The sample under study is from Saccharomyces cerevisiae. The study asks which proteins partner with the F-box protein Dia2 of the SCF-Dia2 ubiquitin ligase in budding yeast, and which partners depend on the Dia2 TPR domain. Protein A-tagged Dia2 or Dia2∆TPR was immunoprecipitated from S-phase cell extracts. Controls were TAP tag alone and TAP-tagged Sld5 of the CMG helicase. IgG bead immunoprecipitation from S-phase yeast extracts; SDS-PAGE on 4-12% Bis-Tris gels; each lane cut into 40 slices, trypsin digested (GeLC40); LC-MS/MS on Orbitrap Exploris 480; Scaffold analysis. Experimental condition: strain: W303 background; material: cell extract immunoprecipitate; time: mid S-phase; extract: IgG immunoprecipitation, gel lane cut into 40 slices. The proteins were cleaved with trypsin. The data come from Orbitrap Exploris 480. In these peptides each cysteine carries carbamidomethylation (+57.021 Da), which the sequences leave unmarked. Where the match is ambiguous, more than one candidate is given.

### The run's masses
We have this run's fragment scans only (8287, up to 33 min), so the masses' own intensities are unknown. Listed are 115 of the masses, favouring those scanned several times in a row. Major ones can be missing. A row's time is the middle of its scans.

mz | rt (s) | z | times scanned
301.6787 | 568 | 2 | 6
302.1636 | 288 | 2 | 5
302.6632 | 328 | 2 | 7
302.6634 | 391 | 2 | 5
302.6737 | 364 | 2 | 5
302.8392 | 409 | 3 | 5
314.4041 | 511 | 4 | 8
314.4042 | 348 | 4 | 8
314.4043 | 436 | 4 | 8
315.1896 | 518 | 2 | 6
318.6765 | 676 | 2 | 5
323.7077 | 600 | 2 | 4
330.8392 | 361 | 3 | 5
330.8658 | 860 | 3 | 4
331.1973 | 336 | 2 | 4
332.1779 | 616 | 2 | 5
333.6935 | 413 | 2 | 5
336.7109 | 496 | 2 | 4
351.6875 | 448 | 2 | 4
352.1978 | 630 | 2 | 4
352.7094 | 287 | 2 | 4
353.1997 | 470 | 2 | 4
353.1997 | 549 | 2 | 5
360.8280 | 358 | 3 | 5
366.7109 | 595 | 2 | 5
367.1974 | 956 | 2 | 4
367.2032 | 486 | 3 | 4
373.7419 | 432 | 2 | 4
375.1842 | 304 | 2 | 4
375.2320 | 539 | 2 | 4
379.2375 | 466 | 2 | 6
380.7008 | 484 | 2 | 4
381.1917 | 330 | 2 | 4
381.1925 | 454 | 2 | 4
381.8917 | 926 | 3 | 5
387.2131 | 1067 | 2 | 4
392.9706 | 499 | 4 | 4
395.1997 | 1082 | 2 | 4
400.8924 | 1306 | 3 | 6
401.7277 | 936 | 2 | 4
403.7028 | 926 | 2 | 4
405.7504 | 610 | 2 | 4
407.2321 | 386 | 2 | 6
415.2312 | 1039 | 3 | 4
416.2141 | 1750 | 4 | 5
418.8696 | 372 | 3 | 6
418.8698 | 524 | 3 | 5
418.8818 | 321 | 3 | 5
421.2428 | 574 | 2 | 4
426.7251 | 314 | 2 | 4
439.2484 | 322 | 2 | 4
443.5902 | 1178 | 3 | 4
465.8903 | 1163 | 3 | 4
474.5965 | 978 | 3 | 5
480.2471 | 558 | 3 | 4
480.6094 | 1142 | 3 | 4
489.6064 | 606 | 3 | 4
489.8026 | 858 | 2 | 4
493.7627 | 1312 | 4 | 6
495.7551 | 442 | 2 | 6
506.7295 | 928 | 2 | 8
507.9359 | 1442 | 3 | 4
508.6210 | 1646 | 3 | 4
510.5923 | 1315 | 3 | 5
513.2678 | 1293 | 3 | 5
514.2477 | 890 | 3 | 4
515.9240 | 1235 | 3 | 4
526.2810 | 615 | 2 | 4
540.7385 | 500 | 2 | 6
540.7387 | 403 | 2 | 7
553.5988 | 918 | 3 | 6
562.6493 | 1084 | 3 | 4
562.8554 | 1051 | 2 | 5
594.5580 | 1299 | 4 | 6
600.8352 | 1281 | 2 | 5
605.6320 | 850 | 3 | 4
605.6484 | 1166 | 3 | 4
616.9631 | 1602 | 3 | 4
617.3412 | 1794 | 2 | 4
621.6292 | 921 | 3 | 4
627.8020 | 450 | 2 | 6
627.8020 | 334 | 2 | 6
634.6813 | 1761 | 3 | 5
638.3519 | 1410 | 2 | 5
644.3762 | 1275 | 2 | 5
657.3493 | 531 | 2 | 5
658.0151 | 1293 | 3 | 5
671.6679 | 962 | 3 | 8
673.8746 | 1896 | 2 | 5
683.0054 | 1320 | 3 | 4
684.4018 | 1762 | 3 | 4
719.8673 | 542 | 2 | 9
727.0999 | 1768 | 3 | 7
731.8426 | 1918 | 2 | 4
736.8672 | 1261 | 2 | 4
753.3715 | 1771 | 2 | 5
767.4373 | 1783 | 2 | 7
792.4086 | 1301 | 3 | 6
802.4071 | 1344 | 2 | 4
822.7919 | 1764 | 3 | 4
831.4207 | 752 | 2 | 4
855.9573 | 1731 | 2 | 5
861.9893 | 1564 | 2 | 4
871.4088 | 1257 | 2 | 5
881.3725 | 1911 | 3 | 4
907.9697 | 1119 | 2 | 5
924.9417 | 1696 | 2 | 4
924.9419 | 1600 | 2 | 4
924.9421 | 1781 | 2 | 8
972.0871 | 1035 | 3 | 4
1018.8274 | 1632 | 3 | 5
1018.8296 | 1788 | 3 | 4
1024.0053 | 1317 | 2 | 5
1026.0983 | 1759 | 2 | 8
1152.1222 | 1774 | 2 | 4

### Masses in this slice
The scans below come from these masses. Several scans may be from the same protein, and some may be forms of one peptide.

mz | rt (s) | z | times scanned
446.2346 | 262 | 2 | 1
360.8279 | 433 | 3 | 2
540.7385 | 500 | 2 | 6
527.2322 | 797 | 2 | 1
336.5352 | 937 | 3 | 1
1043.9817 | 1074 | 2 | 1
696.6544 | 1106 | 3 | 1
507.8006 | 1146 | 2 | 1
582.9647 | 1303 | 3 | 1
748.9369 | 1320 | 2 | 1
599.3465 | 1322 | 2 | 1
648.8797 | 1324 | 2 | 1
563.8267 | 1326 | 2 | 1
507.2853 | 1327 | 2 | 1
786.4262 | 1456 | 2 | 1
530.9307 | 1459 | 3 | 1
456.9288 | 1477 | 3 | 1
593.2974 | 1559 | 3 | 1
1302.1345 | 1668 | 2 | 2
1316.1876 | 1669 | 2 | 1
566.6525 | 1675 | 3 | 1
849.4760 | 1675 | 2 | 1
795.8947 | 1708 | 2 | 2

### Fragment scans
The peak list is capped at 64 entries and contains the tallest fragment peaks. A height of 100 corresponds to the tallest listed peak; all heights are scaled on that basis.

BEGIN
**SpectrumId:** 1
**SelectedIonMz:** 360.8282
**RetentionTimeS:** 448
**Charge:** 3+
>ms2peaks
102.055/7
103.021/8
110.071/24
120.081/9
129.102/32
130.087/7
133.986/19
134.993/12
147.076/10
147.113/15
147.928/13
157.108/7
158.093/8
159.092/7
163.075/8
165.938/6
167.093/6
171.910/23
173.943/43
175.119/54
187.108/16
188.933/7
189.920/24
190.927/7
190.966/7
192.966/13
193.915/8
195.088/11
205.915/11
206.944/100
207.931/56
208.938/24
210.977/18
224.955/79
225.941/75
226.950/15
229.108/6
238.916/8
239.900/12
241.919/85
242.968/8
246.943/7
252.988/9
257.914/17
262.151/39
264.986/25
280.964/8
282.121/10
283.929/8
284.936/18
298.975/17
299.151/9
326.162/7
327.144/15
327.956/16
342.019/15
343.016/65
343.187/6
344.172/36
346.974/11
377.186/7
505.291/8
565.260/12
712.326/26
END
Call: SSGHFSTDSR [strong, 90%]
From: Cell division control protein 53 (CDC53, Q12018)
What each peak is: 110.071 is immonium H, 120.081 is immonium F, 147.076 is a2, 157.108 is y1-H2O, 158.093 is y1-NH3, 175.119 is y1, 262.151 is y2, 565.260 is y5, 712.326 is y6

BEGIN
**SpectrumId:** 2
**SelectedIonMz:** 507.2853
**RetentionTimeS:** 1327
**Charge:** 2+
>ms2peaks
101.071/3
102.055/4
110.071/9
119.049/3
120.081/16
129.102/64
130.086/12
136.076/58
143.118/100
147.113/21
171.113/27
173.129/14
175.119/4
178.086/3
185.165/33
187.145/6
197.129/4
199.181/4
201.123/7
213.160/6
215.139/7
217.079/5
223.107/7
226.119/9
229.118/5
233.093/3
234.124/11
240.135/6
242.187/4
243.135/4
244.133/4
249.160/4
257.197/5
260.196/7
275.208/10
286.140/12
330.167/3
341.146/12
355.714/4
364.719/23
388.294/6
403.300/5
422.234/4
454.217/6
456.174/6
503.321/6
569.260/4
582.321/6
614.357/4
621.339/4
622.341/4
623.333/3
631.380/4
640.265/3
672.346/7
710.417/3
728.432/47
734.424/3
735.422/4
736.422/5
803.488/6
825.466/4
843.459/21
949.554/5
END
Call: GIDPQDLKK [very strong, 99%]
From: Cell division control protein 53 (CDC53, Q12018)
What each peak is: 101.071 is immonium Q, 129.102 is y1-H2O, 130.086 is y1-NH3, 143.118 is a2, 147.113 is y1, 171.113 is b2, 201.123 is internal ID-CO, 226.119 is internal PQ, 229.118 is internal ID, 242.187 is internal LK, 257.197 is y2-H2O, 275.208 is y2, 286.140 is b3, 341.146 is internal DPQ, 355.714 is y6-H2O++, 364.719 is y6++, 388.294 is y3, 422.234 is y7++, 456.174 is internal DPQD, 503.321 is y4, 614.357 is y5-NH3, 631.380 is y5, 710.417 is y6-H2O, 728.432 is y6, 843.459 is y7

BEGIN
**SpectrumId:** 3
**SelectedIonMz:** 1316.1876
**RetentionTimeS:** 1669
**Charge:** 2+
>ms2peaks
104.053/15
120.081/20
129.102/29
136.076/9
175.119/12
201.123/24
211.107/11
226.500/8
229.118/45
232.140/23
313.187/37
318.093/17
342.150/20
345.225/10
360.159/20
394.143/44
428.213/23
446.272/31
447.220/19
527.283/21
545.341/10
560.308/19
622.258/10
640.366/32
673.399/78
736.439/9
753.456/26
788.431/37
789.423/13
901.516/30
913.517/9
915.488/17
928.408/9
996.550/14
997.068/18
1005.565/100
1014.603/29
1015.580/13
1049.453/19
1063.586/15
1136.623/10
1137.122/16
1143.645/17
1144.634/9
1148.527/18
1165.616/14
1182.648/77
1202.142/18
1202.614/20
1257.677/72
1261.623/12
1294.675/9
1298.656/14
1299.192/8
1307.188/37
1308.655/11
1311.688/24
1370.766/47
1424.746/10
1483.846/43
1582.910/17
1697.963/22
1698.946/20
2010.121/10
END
Call: EVMFDPSKDVLINELLDQVTLGR [very strong, 99%]
From: Cell division control protein 53 (CDC53, Q12018)
What each peak is: 104.053 is immonium M, 120.081 is immonium F, 175.119 is y1, 201.123 is a2, 211.107 is b2-H2O, 229.118 is b2, 232.140 is y2, 313.187 is internal PSK, 342.150 is b3-H2O, 345.225 is y3, 360.159 is b3, 394.143 is internal MFD, 428.213 is internal DPSK, 446.272 is y4, 527.283 is internal PSKDV, 545.341 is y5, 622.258 is b5, 640.366 is internal PSKDVL, 673.399 is y6, 788.431 is y7, 901.516 is y8, 913.517 is y16++, 996.550 is y18-H2O++, 997.068 is y18-NH3++, 1005.565 is y18++, 1014.603 is y9, 1049.453 is b9, 1136.623 is y20++, 1137.122 is y20++ iso1, 1143.645 is y10, 1148.527 is b10, 1202.142 is y21++, 1257.677 is y11, 1261.623 is b11, 1307.188 is precursor-H2O++, 1370.766 is y12, 1483.846 is y13, 1582.910 is y14, 1697.963 is y15, 2010.121 is y18

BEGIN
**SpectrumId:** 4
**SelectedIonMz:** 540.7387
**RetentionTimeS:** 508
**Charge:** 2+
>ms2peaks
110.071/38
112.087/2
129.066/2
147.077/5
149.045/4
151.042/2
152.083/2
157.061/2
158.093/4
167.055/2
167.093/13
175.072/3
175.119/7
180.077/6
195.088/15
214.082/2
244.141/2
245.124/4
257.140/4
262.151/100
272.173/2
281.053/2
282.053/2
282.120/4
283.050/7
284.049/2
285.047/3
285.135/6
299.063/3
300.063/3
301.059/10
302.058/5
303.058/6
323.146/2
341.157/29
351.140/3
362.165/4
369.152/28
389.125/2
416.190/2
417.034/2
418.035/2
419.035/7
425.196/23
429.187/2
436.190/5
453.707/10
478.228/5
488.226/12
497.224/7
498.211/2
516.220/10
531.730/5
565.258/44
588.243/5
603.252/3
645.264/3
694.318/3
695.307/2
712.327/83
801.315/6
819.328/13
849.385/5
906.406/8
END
The same neutral mass as scan 1, in a different charge state. Shared peaks include scan 1's y1, y2, y5 and y6.
Call: SSGHFSTDSR [very strong, 99%]
From: Cell division control protein 53 (CDC53, Q12018)
What each peak is: 110.071 is immonium H, 112.087 is immonium R-NH3, 147.077 is a2, 157.061 is b2-H2O, 158.093 is y1-NH3, 167.093 is internal GH-CO, 175.072 is b2, 175.119 is y1, 195.088 is internal GH, 214.082 is b3-H2O, 244.141 is y2-H2O, 245.124 is y2-NH3, 257.140 is internal HF-CO, 262.151 is y2, 282.120 is internal SGH, 285.135 is internal HF, 341.157 is a4, 351.140 is b4-H2O, 369.152 is b4, 416.190 is y7-H2O++, 425.196 is y7++, 429.187 is internal SGHF, 453.707 is y8++, 478.228 is y4, 488.226 is a5, 497.224 is y9++, 498.211 is b5-H2O, 516.220 is b5, 531.730 is precursor-H2O++, 565.258 is y5, 603.252 is b6, 694.318 is y6-H2O, 712.327 is y6, 801.315 is b8-H2O, 819.328 is b8, 849.385 is y7, 906.406 is y8

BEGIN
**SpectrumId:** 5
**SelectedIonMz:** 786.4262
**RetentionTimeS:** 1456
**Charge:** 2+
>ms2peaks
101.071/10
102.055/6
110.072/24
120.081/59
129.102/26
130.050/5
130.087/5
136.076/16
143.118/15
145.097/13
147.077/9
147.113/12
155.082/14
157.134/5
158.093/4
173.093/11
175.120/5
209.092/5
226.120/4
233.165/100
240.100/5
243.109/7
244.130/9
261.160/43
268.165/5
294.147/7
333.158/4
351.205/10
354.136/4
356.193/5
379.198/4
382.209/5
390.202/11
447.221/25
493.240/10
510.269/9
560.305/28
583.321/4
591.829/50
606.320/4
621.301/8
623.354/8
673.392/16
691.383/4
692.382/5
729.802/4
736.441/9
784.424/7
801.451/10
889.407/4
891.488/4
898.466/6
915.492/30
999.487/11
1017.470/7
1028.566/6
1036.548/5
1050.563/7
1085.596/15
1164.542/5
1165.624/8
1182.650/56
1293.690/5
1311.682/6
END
Call: FIEPGINQILGNEK [very strong, 99%]
From: Cell division control protein 53 (CDC53, Q12018)
What each peak is: 101.071 is immonium Q, 102.055 is immonium E, 120.081 is immonium F, 129.102 is y1-H2O, 130.087 is y1-NH3, 147.113 is y1, 155.082 is internal PG, 233.165 is a2, 243.109 is internal NQ, 261.160 is b2, 268.165 is internal PGI, 356.193 is internal INQ, 382.209 is internal PGIN, 390.202 is b3, 447.221 is y4, 510.269 is internal PGINQ, 560.305 is y5, 583.321 is y11-NH3++, 591.829 is y11++, 623.354 is internal PGINQI, 673.392 is y6, 784.424 is y7-NH3, 801.451 is y7, 898.466 is y8-NH3, 915.492 is y8, 1028.566 is y9, 1085.596 is y10, 1165.624 is b11-NH3, 1182.650 is b11, 1293.690 is y12-H2O, 1311.682 is y12

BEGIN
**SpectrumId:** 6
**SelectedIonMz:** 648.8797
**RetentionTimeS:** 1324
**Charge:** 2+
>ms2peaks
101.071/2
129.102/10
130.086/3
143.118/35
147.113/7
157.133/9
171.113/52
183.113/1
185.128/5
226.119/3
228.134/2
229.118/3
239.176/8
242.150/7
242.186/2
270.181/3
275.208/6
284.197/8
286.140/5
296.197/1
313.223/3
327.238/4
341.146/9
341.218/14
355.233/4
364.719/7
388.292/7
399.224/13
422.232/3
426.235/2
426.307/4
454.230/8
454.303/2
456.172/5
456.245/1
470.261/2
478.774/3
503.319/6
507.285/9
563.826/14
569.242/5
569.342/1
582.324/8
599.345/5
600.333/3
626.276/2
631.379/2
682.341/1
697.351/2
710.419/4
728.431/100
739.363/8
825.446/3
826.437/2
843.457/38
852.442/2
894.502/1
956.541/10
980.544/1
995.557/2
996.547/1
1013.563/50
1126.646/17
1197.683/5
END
Relative to scan 2, the neutral mass is about 283.19 Da heavier. The peaks in common include that scan's y2, y3, y4, y5, y6, y6++, y7 and y7++. Moved by the same mass: that scan's b2 to 454.303 (b5 here).
Call: VALGIDPQDLKK [very strong, 99%]
From: Cell division control protein 53 (CDC53, Q12018)
What each peak is: 101.071 is immonium Q, 129.102 is y1-H2O, 130.086 is y1-NH3, 143.118 is a2, 147.113 is y1, 157.133 is internal AL-CO, 171.113 is b2, 185.128 is internal AL, 226.119 is internal PQ, 229.118 is internal ID, 242.150 is internal ALG, 242.186 is internal LK, 275.208 is y2, 284.197 is b3, 286.140 is internal GID, 313.223 is a4, 341.146 is internal DPQ, 341.218 is b4, 355.233 is internal ALGI, 364.719 is y6++, 388.292 is y3, 399.224 is internal LGID, 422.232 is y7++, 426.307 is a5, 454.230 is internal IDPQ, 454.303 is b5, 456.172 is internal DPQD, 470.261 is y8-NH3++, 478.774 is y8++, 503.319 is y4, 507.285 is y9++, 563.826 is y10++, 582.324 is internal PQDLK, 599.345 is y11++, 631.379 is y5, 710.419 is y6-H2O, 728.431 is y6, 825.446 is y7-H2O, 826.437 is y7-NH3, 843.457 is y7, 956.541 is y8, 995.557 is y9-H2O, 1013.563 is y9, 1126.646 is y10, 1197.683 is y11

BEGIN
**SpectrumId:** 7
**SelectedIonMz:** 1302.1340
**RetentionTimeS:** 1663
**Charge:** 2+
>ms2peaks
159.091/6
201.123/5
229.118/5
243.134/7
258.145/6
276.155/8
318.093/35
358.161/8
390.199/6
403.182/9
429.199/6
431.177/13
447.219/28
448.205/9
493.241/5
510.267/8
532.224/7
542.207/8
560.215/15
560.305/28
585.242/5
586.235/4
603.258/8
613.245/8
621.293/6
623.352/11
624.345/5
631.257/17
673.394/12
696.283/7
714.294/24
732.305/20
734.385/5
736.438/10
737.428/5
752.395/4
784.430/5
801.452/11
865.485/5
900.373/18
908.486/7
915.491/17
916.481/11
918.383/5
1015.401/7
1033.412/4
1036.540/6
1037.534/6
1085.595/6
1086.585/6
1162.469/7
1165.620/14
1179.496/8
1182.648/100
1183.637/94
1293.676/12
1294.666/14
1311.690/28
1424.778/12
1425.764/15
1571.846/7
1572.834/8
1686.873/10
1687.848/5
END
Compared with scan 5, the neutral mass is about 1031.42 Da heavier. Recurring here: scan 5's y4, y5, y6, y7, y8, y10 and y12.
Call: SDDLEATWNFIEPGINQILGNEK [very strong, 99%]
From: Cell division control protein 53 (CDC53, Q12018)
What each peak is: 159.091 is immonium W, 201.123 is internal DL-CO, 229.118 is internal DL, 243.134 is internal LE, 258.145 is y2-H2O, 276.155 is y2, 318.093 is b3, 358.161 is internal DLE, 390.199 is y3, 403.182 is a4, 429.199 is internal DLEA, 431.177 is b4, 447.219 is y4, 510.267 is internal PGINQ, 532.224 is a5, 542.207 is b5-H2O, 560.215 is b5, 560.305 is y5, 603.258 is a6, 613.245 is b6-H2O, 623.352 is internal PGINQI, 631.257 is b6, 673.394 is y6, 714.294 is b7-H2O, 732.305 is b7, 801.452 is y7, 900.373 is b8-H2O, 915.491 is y8, 918.383 is b8, 1015.401 is b9-NH3, 1085.595 is y10, 1162.469 is b10-NH3, 1165.620 is y11-NH3, 1179.496 is b10, 1182.648 is y11, 1293.676 is y12-H2O, 1294.666 is y12-NH3, 1311.690 is y12, 1424.778 is y13, 1571.846 is y14

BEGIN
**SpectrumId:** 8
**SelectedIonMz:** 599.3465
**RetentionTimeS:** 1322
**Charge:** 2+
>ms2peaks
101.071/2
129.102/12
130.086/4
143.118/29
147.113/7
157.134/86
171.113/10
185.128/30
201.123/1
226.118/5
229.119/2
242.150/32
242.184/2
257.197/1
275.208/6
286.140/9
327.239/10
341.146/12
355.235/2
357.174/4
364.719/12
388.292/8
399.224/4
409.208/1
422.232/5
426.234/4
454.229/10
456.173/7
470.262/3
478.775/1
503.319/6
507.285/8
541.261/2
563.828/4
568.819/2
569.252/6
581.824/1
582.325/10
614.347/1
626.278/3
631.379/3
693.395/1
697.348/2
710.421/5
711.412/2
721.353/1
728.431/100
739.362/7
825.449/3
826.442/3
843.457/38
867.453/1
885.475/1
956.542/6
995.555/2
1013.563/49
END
Against scan 6, this peptide measures about 99.07 Da lighter. Recurring here: that scan's y6++, y7, y7++, y8, y8++, y9, y9++ and y10++. Moved by the same mass: that scan's b3 to 185.128 (b2 here), b4 to 242.150 (b3 here), b5 to 355.235 (b4 here).
Call: ALGIDPQDLKK [very strong, 99%]
From: Cell division control protein 53 (CDC53, Q12018)
What each peak is: 101.071 is immonium Q, 129.102 is y1-H2O, 130.086 is y1-NH3, 143.118 is internal LG-CO, 147.113 is y1, 157.134 is a2, 171.113 is internal LG, 185.128 is b2, 201.123 is internal ID-CO, 226.118 is internal PQ, 229.119 is internal ID, 242.150 is b3, 242.184 is internal LK, 257.197 is y2-H2O, 275.208 is y2, 286.140 is internal GID, 327.239 is a4, 341.146 is internal DPQ, 355.235 is b4, 364.719 is y6++, 388.292 is y3, 399.224 is internal LGID, 422.232 is y7++, 454.229 is internal IDPQ, 456.173 is internal DPQD, 470.262 is b5, 478.775 is y8++, 503.319 is y4, 507.285 is y9++, 563.828 is y10++, 582.325 is internal PQDLK, 614.347 is y5-NH3, 631.379 is y5, 710.421 is y6-H2O, 728.431 is y6, 825.449 is y7-H2O, 843.457 is y7, 956.542 is y8, 995.555 is y9-H2O, 1013.563 is y9

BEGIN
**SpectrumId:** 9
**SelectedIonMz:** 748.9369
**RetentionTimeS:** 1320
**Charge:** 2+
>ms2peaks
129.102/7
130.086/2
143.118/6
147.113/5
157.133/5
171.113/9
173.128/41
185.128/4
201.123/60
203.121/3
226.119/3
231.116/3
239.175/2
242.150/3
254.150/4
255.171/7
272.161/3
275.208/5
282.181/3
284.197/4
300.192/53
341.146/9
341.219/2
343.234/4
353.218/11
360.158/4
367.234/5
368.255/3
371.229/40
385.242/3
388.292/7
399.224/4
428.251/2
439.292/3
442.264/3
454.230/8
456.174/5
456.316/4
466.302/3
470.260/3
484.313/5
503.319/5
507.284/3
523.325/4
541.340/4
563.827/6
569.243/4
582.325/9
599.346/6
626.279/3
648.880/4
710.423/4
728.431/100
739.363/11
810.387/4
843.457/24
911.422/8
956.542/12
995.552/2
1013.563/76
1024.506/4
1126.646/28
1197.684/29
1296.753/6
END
Compared with scan 6, the neutral mass is about 200.11 Da heavier. Recurring here: that scan's y7, y8, y9, y9++, y10, y10++, y11 and y11++. Shifted by that mass: scan 6's b2 to 371.229 (b4 here), b3 to 484.313 (b5 here), b4 to 541.340 (b6 here).
Call: SLVALGIDPQDLKK [very strong, 99%]
From: Cell division control protein 53 (CDC53, Q12018)
What each peak is: 129.102 is y1-H2O, 130.086 is y1-NH3, 143.118 is internal VA-CO, 147.113 is y1, 157.133 is internal AL-CO, 171.113 is internal VA, 173.128 is a2, 185.128 is internal AL, 201.123 is b2, 226.119 is internal PQ, 242.150 is internal ALG, 275.208 is y2, 282.181 is b3-H2O, 284.197 is internal LVA, 300.192 is b3, 341.146 is internal DPQ, 341.219 is internal VALG, 343.234 is a4, 353.218 is b4-H2O, 371.229 is b4, 388.292 is y3, 399.224 is internal LGID, 454.230 is internal IDPQ, 456.174 is internal DPQD, 456.316 is a5, 466.302 is b5-H2O, 470.260 is y8-NH3++, 484.313 is b5, 503.319 is y4, 507.284 is y9++, 523.325 is b6-H2O, 541.340 is b6, 563.827 is y10++, 582.325 is internal PQDLK, 599.346 is y11++, 648.880 is y12++, 710.423 is y6-H2O, 728.431 is y6, 843.457 is y7, 956.542 is y8, 995.552 is y9-H2O, 1013.563 is y9, 1126.646 is y10, 1197.684 is y11, 1296.753 is y12

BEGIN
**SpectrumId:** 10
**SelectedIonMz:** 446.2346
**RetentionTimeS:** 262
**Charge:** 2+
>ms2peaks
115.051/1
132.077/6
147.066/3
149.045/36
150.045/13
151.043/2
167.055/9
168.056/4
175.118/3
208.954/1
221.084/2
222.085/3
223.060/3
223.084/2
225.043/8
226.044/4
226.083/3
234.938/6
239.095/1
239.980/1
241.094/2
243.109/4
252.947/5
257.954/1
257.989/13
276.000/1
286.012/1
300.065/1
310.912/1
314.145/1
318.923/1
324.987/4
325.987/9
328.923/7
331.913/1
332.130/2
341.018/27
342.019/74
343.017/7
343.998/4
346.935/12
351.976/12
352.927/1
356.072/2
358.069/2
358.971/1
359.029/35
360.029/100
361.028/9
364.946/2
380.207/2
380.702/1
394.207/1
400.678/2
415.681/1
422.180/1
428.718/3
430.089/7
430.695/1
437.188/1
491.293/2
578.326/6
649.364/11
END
Call: NQASTSKR [strong, 90%]
From: Cell division control protein 53 (CDC53, Q12018)
What each peak is: 175.118 is y1, 226.083 is b2-NH3, 243.109 is b2, 314.145 is b3, 380.207 is y7-H2O++, 380.702 is y7-NH3++, 491.293 is y4, 578.326 is y5, 649.364 is y6

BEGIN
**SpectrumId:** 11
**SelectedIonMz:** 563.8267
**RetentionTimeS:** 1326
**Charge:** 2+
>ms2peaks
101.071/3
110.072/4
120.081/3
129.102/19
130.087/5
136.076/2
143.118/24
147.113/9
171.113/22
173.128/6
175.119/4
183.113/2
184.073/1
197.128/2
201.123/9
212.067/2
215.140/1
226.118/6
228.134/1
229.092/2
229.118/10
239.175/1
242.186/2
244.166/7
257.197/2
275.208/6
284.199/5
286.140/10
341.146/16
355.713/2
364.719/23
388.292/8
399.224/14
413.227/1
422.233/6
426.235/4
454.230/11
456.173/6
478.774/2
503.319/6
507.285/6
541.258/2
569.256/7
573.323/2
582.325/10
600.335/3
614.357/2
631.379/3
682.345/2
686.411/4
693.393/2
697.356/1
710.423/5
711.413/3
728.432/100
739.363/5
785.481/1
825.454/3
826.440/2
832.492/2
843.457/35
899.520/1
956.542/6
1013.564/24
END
Relative to scan 8, the neutral mass is about 71.04 Da lighter. The peaks in common include that scan's y6, y6++, y7, y7++, y8, y8++, y9 and y9++. Shifted by that mass: that scan's b3 to 171.113 (b2 here), b4 to 284.199 (b3 here), b5 to 399.224 (b4 here).
Call: LGIDPQDLKK [very strong, 99%]
From: Cell division control protein 53 (CDC53, Q12018)
What each peak is: 101.071 is immonium Q, 129.102 is y1-H2O, 130.087 is y1-NH3, 143.118 is a2, 147.113 is y1, 171.113 is b2, 201.123 is internal ID-CO, 226.118 is internal PQ, 229.118 is internal ID, 242.186 is internal LK, 257.197 is y2-H2O, 275.208 is y2, 284.199 is b3, 286.140 is internal GID, 341.146 is internal DPQ, 355.713 is y6-H2O++, 364.719 is y6++, 388.292 is y3, 399.224 is b4, 413.227 is y7-H2O++, 422.233 is y7++, 454.230 is internal IDPQ, 456.173 is internal DPQD, 478.774 is y8++, 503.319 is y4, 507.285 is y9++, 582.325 is internal PQDLK, 614.357 is y5-NH3, 631.379 is y5, 710.423 is y6-H2O, 728.432 is y6, 739.363 is b7, 825.454 is y7-H2O, 843.457 is y7, 956.542 is y8, 1013.564 is y9

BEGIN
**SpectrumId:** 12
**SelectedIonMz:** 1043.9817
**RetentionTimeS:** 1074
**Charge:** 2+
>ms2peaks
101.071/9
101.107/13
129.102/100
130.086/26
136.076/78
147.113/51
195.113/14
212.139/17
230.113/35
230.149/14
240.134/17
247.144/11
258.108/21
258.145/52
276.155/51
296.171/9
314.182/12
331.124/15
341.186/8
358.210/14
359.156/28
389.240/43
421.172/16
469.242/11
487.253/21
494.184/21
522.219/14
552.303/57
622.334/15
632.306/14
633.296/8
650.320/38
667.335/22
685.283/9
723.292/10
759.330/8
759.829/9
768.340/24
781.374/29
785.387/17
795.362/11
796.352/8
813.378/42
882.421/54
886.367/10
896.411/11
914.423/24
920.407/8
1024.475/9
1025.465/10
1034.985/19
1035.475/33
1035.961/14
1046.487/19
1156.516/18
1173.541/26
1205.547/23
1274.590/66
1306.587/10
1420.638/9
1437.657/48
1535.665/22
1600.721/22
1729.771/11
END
Call: KTQEYYTQYTNDYLEK [very strong, 99%]
From: Cell division control protein 53 (CDC53, Q12018)
What each peak is: 101.071 is immonium Q, 101.107 is a1, 129.102 is y1-H2O, 130.086 is y1-NH3, 136.076 is immonium Y, 147.113 is y1, 212.139 is b2-H2O, 230.113 is internal TQ, 230.149 is b2, 258.108 is internal QE, 258.145 is y2-H2O, 276.155 is y2, 331.124 is internal TND, 358.210 is b3, 359.156 is internal TQE, 389.240 is y3, 421.172 is internal QEY, 469.242 is b4-H2O, 487.253 is b4, 494.184 is internal YTND, 522.219 is internal TQEY, 552.303 is y4, 632.306 is b5-H2O, 650.320 is b5, 667.335 is y5, 759.330 is b12-H2O++, 759.829 is b12-NH3++, 768.340 is b12++, 781.374 is y6, 785.387 is a6, 795.362 is b6-H2O, 796.352 is b6-NH3, 813.378 is b6, 882.421 is y7, 896.411 is b7-H2O, 914.423 is b7, 920.407 is y14-H2O++, 1024.475 is b8-H2O, 1025.465 is b8-NH3, 1034.985 is precursor-H2O++, 1035.475 is precursor-NH3++, 1156.516 is y9-NH3, 1173.541 is y9, 1205.547 is b9, 1274.590 is y10, 1306.587 is b10, 1420.638 is b11, 1437.657 is y11, 1535.665 is b12, 1600.721 is y12, 1729.771 is y13

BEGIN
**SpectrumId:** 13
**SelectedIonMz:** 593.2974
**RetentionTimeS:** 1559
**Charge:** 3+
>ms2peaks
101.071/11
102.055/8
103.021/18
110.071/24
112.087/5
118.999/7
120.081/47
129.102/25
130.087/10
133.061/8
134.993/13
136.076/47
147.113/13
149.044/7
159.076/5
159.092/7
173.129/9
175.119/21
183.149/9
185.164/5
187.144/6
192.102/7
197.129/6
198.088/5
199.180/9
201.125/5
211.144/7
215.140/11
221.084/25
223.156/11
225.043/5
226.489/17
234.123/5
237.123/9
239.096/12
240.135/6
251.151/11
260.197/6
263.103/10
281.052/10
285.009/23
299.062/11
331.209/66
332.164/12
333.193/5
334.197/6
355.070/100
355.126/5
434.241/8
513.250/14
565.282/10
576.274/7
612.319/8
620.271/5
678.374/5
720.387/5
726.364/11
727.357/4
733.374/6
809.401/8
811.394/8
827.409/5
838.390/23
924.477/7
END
Call: HIFDVNTLCLMTWK [very strong, 99%]
From: Cell division control protein 53 (CDC53, Q12018)
What each peak is: 110.071 is immonium H, 120.081 is immonium F, 129.102 is y1-H2O, 130.087 is y1-NH3, 147.113 is y1, 159.092 is immonium W, 223.156 is a2, 251.151 is b2, 333.193 is y2, 434.241 is y3, 513.250 is b4, 565.282 is y4, 612.319 is b5, 678.374 is y5, 726.364 is b6, 809.401 is b7-H2O, 827.409 is b7, 838.390 is y6

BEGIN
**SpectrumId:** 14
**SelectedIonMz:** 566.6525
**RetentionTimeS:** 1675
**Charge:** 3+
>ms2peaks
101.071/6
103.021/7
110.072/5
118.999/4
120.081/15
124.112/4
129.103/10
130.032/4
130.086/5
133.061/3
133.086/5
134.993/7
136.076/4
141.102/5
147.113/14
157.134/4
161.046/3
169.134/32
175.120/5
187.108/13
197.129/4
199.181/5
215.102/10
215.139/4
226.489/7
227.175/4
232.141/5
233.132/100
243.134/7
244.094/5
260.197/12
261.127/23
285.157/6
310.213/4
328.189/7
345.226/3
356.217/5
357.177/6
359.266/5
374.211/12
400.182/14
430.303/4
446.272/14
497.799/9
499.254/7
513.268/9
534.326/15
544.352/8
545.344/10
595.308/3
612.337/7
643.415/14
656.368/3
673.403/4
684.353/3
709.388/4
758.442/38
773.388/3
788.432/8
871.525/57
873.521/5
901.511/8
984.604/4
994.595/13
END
Against scan 3, the neutral mass is about 933.42 Da lighter. Shared peaks include scan 3's y1, y2, y3, y4, y5, y6, y7 and y8. Moved by the same mass: that scan's b10 to 215.102 (b2 here), b11 to 328.189 (b3 here).
Call: DVLINELLDQVTLGR [strong, 90%]
From: Cell division control protein 53 (CDC53, Q12018)
What each peak is: 101.071 is immonium Q, 175.120 is y1, 187.108 is a2, 215.102 is b2, 232.141 is y2, 328.189 is b3, 345.226 is y3, 446.272 is y4, 545.344 is y5, 656.368 is y6-NH3, 673.403 is y6, 684.353 is b6, 788.432 is y7, 901.511 is y8
Looks chimeric with: M(ox)ILDVNAVLK (2+), giving 147.113 is y1, 260.197 is y2, 261.127 is b2, 359.266 is y3, 374.211 is b3, 430.303 is y4, 544.352 is y5, 643.415 is y6, 758.442 is y7, 773.388 is b7, 871.525 is y8

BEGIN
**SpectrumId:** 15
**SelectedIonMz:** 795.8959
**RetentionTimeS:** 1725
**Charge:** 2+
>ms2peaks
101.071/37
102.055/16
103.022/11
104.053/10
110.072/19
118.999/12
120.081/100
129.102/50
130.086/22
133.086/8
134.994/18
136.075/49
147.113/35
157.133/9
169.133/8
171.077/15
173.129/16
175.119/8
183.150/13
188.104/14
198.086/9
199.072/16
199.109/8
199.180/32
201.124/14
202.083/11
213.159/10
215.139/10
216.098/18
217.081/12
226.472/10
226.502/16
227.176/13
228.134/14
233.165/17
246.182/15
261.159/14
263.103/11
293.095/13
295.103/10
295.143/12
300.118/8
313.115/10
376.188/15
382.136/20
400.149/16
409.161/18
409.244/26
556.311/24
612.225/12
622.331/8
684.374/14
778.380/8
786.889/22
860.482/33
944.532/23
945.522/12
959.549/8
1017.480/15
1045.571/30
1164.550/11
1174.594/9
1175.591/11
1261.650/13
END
Call: QSNSETFLQFYVK [very strong, 99%]
From: Cell division control protein 53 (CDC53, Q12018)
What each peak is: 101.071 is a1, 102.055 is immonium E, 120.081 is immonium F, 129.102 is y1-H2O, 130.086 is y1-NH3, 136.075 is immonium Y, 147.113 is y1, 188.104 is a2, 198.086 is b2-H2O, 199.072 is b2-NH3, 202.083 is internal SN, 216.098 is b2, 217.081 is internal SE, 233.165 is internal FL-CO, 246.182 is y2, 261.159 is internal FL, 313.115 is b3-NH3, 400.149 is b4-NH3, 409.244 is y3, 556.311 is y4, 622.331 is y10-H2O++, 684.374 is y5, 786.889 is precursor-H2O++, 944.532 is y7, 1017.480 is b9-H2O, 1045.571 is y8, 1164.550 is b10-H2O, 1174.594 is y9, 1175.591 is y9 iso1, 1261.650 is y10

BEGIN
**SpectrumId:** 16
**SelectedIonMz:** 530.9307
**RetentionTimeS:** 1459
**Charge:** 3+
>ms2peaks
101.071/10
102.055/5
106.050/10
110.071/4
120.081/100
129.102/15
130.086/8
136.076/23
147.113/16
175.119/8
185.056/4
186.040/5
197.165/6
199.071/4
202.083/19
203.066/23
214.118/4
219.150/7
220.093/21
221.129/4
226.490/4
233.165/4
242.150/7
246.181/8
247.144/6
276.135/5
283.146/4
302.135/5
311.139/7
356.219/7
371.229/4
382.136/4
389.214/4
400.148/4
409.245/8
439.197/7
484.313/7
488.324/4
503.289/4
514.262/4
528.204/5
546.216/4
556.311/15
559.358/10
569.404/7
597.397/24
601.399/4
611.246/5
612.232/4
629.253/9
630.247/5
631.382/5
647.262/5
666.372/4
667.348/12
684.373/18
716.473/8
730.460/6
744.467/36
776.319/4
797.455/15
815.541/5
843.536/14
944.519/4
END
Same neutral mass as scan 15, in a different charge state, but 4 min earlier. Recurring here: scan 15's y1, y2, y3, y4, y5 and y7.
Call: QSNSETFLQFYVK [very strong, 99%]
From: Cell division control protein 53 (CDC53, Q12018)
What each peak is: 101.071 is a1, 102.055 is immonium E, 120.081 is immonium F, 129.102 is y1-H2O, 130.086 is y1-NH3, 136.076 is immonium Y, 147.113 is y1, 199.071 is b2-NH3, 202.083 is internal SN, 242.150 is internal LQ, 246.181 is y2, 276.135 is internal QF, 283.146 is internal FY-CO, 311.139 is internal FY, 400.148 is b4-NH3, 409.245 is y3, 439.197 is internal QFY, 528.204 is b5-H2O, 546.216 is b5, 556.311 is y4, 629.253 is b6-H2O, 647.262 is b6, 667.348 is y5-NH3, 684.373 is y5, 776.319 is b7-H2O, 797.455 is y6, 944.519 is y7

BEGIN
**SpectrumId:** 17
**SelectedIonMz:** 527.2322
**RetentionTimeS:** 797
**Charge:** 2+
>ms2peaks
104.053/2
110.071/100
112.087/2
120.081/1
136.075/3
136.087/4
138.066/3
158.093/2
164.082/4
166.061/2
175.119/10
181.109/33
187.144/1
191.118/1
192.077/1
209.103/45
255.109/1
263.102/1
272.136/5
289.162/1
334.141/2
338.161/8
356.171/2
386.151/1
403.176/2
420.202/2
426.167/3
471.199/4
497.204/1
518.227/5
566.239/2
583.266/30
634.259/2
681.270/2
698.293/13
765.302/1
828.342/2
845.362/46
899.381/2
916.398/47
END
Call: HAFDYMNR [very strong, 99%]
From: Cell division control protein 53 (CDC53, Q12018)
What each peak is: 104.053 is immonium M, 110.071 is immonium H, 112.087 is immonium R-NH3, 120.081 is immonium F, 136.075 is immonium Y, 158.093 is y1-NH3, 175.119 is y1, 181.109 is a2, 209.103 is b2, 263.102 is internal FD, 272.136 is y2-NH3, 289.162 is y2, 334.141 is internal AFD, 338.161 is b3-H2O, 356.171 is b3, 403.176 is y3-NH3, 420.202 is y3, 426.167 is internal FDY, 471.199 is b4, 497.204 is internal AFDY, 518.227 is precursor-H2O++, 566.239 is y4-NH3, 583.266 is y4, 634.259 is b5, 681.270 is y5-NH3, 698.293 is y5, 765.302 is b6, 828.342 is y6-NH3, 845.362 is y6, 916.398 is y7

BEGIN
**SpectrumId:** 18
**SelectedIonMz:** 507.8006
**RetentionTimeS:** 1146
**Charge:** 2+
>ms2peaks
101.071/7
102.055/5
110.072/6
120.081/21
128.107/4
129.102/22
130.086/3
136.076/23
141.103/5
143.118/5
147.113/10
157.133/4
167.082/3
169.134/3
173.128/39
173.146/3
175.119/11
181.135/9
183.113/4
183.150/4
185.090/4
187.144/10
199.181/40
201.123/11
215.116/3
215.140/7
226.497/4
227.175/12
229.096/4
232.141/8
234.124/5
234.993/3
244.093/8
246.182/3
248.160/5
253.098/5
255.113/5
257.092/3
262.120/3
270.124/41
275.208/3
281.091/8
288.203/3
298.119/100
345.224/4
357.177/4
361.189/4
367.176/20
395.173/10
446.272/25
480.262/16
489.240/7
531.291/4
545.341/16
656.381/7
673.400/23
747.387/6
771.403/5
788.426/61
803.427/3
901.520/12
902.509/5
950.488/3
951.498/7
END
Compared with scan 14, this peptide measures about 683.35 Da lighter. Recurring here: scan 14's y1, y2, y3, y4, y5, y6 and y7.
Call: LLDQVTLGR [very strong, 99%]
From: Cell division control protein 53 (CDC53, Q12018)
What each peak is: 101.071 is immonium Q, 175.119 is y1, 199.181 is a2, 215.116 is y2-NH3, 227.175 is b2, 232.141 is y2, 345.224 is y3, 357.177 is internal LDQ, 446.272 is y4, 545.341 is y5, 673.400 is y6, 771.403 is y7-NH3, 788.426 is y7

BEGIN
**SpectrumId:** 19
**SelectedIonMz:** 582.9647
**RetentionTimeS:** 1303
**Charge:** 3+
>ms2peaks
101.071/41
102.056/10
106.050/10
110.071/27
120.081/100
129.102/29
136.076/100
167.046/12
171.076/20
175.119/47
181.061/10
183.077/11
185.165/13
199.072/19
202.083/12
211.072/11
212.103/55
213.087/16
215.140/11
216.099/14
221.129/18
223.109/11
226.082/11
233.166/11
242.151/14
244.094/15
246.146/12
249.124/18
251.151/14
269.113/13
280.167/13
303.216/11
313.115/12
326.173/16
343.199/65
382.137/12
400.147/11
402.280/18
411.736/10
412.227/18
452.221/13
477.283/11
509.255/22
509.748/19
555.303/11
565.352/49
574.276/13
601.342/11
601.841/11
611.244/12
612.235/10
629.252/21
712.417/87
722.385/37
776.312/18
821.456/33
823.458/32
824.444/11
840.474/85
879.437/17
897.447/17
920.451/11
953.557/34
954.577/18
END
Against scan 15, the neutral mass is about 156.10 Da heavier. The peaks in common include scan 15's b2. Shifted by that mass: scan 15's y1 to 303.216 (y2 here), y2 to 402.280 (y3 here), y3 to 565.352 (y4 here), y4 to 712.417 (y5 here), y5 to 840.474 (y6 here).
Call: QSNSETFLQFYVKR [very strong, 99%]
From: Cell division control protein 53 (CDC53, Q12018)
What each peak is: 101.071 is a1, 102.056 is immonium E, 120.081 is immonium F, 136.076 is immonium Y, 175.119 is y1, 199.072 is b2-NH3, 202.083 is internal SN, 216.099 is b2, 221.129 is internal TF-CO, 242.151 is internal LQ, 249.124 is internal TF, 303.216 is y2, 313.115 is b3-NH3, 400.147 is b4-NH3, 402.280 is y3, 412.227 is y6-NH3++, 477.283 is y7++, 565.352 is y4, 601.342 is y9++, 601.841 is y9++ iso1, 629.252 is b6-H2O, 712.417 is y5, 776.312 is b7-H2O, 823.458 is y6-NH3, 840.474 is y6, 953.557 is y7

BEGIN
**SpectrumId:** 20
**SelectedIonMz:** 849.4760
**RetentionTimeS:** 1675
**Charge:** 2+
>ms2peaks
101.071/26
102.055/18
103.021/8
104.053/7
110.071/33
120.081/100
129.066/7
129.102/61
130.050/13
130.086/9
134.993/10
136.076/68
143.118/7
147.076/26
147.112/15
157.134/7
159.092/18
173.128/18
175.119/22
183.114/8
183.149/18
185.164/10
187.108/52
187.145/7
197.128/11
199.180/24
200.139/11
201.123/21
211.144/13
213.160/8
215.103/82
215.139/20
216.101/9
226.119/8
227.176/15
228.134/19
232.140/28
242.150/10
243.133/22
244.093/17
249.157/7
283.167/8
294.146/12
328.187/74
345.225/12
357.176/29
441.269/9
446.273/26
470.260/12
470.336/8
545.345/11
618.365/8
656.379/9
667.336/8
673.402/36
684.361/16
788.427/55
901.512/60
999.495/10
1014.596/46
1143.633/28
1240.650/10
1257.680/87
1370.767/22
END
The same neutral mass as scan 14, in a different charge state and at about the same time. The peaks in common include that scan's y1, y2, y3, y4, y5, y6, y7 and y8.
Call: DVLINELLDQVTLGR [very strong, 99%]
From: Cell division control protein 53 (CDC53, Q12018)
What each peak is: 101.071 is immonium Q, 102.055 is immonium E, 173.128 is internal VT-CO, 175.119 is y1, 183.114 is internal VT-H2O, 185.164 is internal VL-CO, 187.108 is a2, 187.145 is internal TL-CO, 197.128 is internal TL-H2O, 199.180 is internal LI-CO, 200.139 is internal IN-CO, 201.123 is internal VT, 213.160 is internal VL, 215.103 is b2, 215.139 is internal TL, 227.176 is internal LI, 228.134 is internal IN, 232.140 is y2, 243.133 is internal EL, 244.093 is internal NE, 328.187 is b3, 345.225 is y3, 357.176 is internal INE, 441.269 is b4, 446.273 is y4, 470.260 is internal LINE, 545.345 is y5, 656.379 is y6-NH3, 667.336 is b6-NH3, 673.402 is y6, 684.361 is b6, 788.427 is y7, 901.512 is y8, 1014.596 is y9, 1143.633 is y10, 1240.650 is y11-NH3, 1257.680 is y11, 1370.767 is y12

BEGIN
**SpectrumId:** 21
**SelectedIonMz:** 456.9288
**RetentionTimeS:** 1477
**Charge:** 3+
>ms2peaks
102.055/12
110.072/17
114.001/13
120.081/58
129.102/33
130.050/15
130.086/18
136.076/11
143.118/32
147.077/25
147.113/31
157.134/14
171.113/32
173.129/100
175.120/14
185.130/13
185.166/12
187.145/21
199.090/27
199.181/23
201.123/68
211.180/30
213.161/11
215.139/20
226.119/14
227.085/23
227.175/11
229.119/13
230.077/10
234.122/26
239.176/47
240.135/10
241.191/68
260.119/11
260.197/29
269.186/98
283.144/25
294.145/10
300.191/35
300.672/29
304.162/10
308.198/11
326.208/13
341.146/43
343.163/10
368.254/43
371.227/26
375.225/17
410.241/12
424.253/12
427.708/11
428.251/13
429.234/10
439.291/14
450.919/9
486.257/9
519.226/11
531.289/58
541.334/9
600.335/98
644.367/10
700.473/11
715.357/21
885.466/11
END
Against scan 9, the neutral mass is about 128.09 Da lighter. Shared peaks include that scan's b2, b3, b4, b6 and y1. Shifted by that mass: that scan's y3 to 260.197 (y2 here), y4 to 375.225 (y3 here), y6 to 600.335 (y5 here), y7 to 715.357 (y6 here), y9 to 885.466 (y8 here).
Call: SLVALGIDPQDLK [very strong, 99%]
From: Cell division control protein 53 (CDC53, Q12018)
What each peak is: 129.102 is y1-H2O, 130.086 is y1-NH3, 147.113 is y1, 173.129 is a2, 201.123 is b2, 260.197 is y2, 300.191 is b3, 300.672 is y5++, 341.146 is internal DPQ, 371.227 is b4, 375.225 is y3, 486.257 is y4-NH3, 541.334 is b6, 600.335 is y5, 715.357 is y6, 885.466 is y8

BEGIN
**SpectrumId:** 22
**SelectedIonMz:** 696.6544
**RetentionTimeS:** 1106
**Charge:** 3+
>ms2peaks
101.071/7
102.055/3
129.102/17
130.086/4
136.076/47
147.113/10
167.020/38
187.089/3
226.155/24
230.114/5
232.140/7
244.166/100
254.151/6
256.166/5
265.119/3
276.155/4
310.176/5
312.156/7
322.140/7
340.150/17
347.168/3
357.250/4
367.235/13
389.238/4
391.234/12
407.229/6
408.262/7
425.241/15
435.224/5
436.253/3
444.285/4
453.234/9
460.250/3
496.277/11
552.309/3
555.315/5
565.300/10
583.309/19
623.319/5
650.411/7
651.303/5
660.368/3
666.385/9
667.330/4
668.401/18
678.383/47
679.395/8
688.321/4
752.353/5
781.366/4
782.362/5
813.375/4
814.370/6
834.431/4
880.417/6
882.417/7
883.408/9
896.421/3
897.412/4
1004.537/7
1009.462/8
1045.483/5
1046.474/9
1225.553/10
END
Compared with scan 12, this peptide measures about 0.99 Da heavier. Recurring here: that scan's y1, y2, y3, y4, y5, y6 and y7. Shifted by that mass: that scan's b5 to 651.303, b6 to 814.370.
Call: KTQ(deam)EYYTQYTNDYLEK [weak, 60%]; KTQEYYTQ(deam)YTNDYLEK [very weak, 15%]; KTQEYYTQYTN(deam)DYLEK [very weak, 10%]
Localization is not certain.
From: Cell division control protein 53 (CDC53, Q12018)
What each peak is under the best match: 101.071 is immonium Q, 102.055 is immonium E, 129.102 is y1-H2O, 130.086 is y1-NH3, 136.076 is immonium Y, 147.113 is y1, 276.155 is y2, 389.238 is y3, 552.309 is y4, 651.303 is b5, 667.330 is y5, 781.366 is y6, 814.370 is b6, 882.417 is y7, 897.412 is b7-H2O, 1045.483 is y8

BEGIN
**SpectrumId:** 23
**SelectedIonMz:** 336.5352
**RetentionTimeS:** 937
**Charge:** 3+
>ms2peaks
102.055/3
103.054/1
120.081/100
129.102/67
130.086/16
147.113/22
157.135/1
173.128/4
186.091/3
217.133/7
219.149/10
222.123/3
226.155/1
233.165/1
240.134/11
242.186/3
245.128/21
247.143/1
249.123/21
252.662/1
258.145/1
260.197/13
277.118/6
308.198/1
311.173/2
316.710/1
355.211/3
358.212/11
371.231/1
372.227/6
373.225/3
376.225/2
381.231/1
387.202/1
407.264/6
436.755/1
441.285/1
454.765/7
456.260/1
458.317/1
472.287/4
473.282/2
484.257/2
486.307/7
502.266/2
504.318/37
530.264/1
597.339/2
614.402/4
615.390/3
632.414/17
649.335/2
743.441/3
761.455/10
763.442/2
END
Call: VFEKPFLK [very strong, 99%]
From: Cell division control protein 53 (CDC53, Q12018)
What each peak is: 102.055 is immonium E, 120.081 is immonium F, 129.102 is y1-H2O, 130.086 is y1-NH3, 147.113 is y1, 217.133 is internal PF-CO, 219.149 is a2, 226.155 is internal KP, 240.134 is internal EK-H2O, 242.186 is y2-H2O, 245.128 is internal PF, 247.143 is b2, 249.123 is internal FE-CO, 252.662 is y4++, 258.145 is internal EK, 260.197 is y2, 277.118 is internal FE, 308.198 is y5-NH3++, 316.710 is y5++, 358.212 is internal PFL, 372.227 is y6-H2O++, 373.225 is internal KPF, 381.231 is y6++, 407.264 is y3, 454.765 is y7++, 486.307 is y4-H2O, 502.266 is internal FEKP, 504.318 is y4, 615.390 is y5-NH3, 632.414 is y5, 743.441 is y6-H2O, 761.455 is y6

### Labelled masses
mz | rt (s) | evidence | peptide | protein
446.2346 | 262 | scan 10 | NQASTSKR | CDC53
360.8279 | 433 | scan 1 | SSGHFSTDSR | CDC53
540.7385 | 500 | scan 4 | SSGHFSTDSR | CDC53
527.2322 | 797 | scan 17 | HAFDYMNR | CDC53
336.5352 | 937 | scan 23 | VFEKPFLK | CDC53
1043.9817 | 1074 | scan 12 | KTQEYYTQYTNDYLEK | CDC53
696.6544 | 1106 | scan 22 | KTQ(deam)EYYTQYTNDYLEK (site uncertain) | CDC53
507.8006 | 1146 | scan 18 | LLDQVTLGR | CDC53
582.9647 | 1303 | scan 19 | QSNSETFLQFYVKR | CDC53
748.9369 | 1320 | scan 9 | SLVALGIDPQDLKK | CDC53
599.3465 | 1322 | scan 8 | ALGIDPQDLKK | CDC53
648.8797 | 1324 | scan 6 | VALGIDPQDLKK | CDC53
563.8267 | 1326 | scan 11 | LGIDPQDLKK | CDC53
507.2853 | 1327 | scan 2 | GIDPQDLKK | CDC53
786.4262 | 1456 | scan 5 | FIEPGINQILGNEK | CDC53
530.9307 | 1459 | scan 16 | QSNSETFLQFYVK | CDC53
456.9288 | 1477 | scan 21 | SLVALGIDPQDLK | CDC53
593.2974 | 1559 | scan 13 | HIFDVNTLCLMTWK | CDC53
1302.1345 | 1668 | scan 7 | SDDLEATWNFIEPGINQILGNEK | CDC53
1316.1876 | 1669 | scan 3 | EVMFDPSKDVLINELLDQVTLGR | CDC53
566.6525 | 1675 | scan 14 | DVLINELLDQVTLGR | CDC53
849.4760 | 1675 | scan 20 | DVLINELLDQVTLGR | CDC53
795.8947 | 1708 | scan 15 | QSNSETFLQFYVK | CDC53

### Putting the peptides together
- Scans 1, 2, 3, 4, 5, 6, 7, 8, 9, 10, 11, 12, 13, 14, 15, 16, 17, 18, 19, 20, 21, 22 and 23: 19 peptides of Cell division control protein 53 (CDC53, Q12018). These scans cover residues 8-38, 65-74, 103-116, 129-136, 149-185, 201-214 and 223-246 of its 815 residues.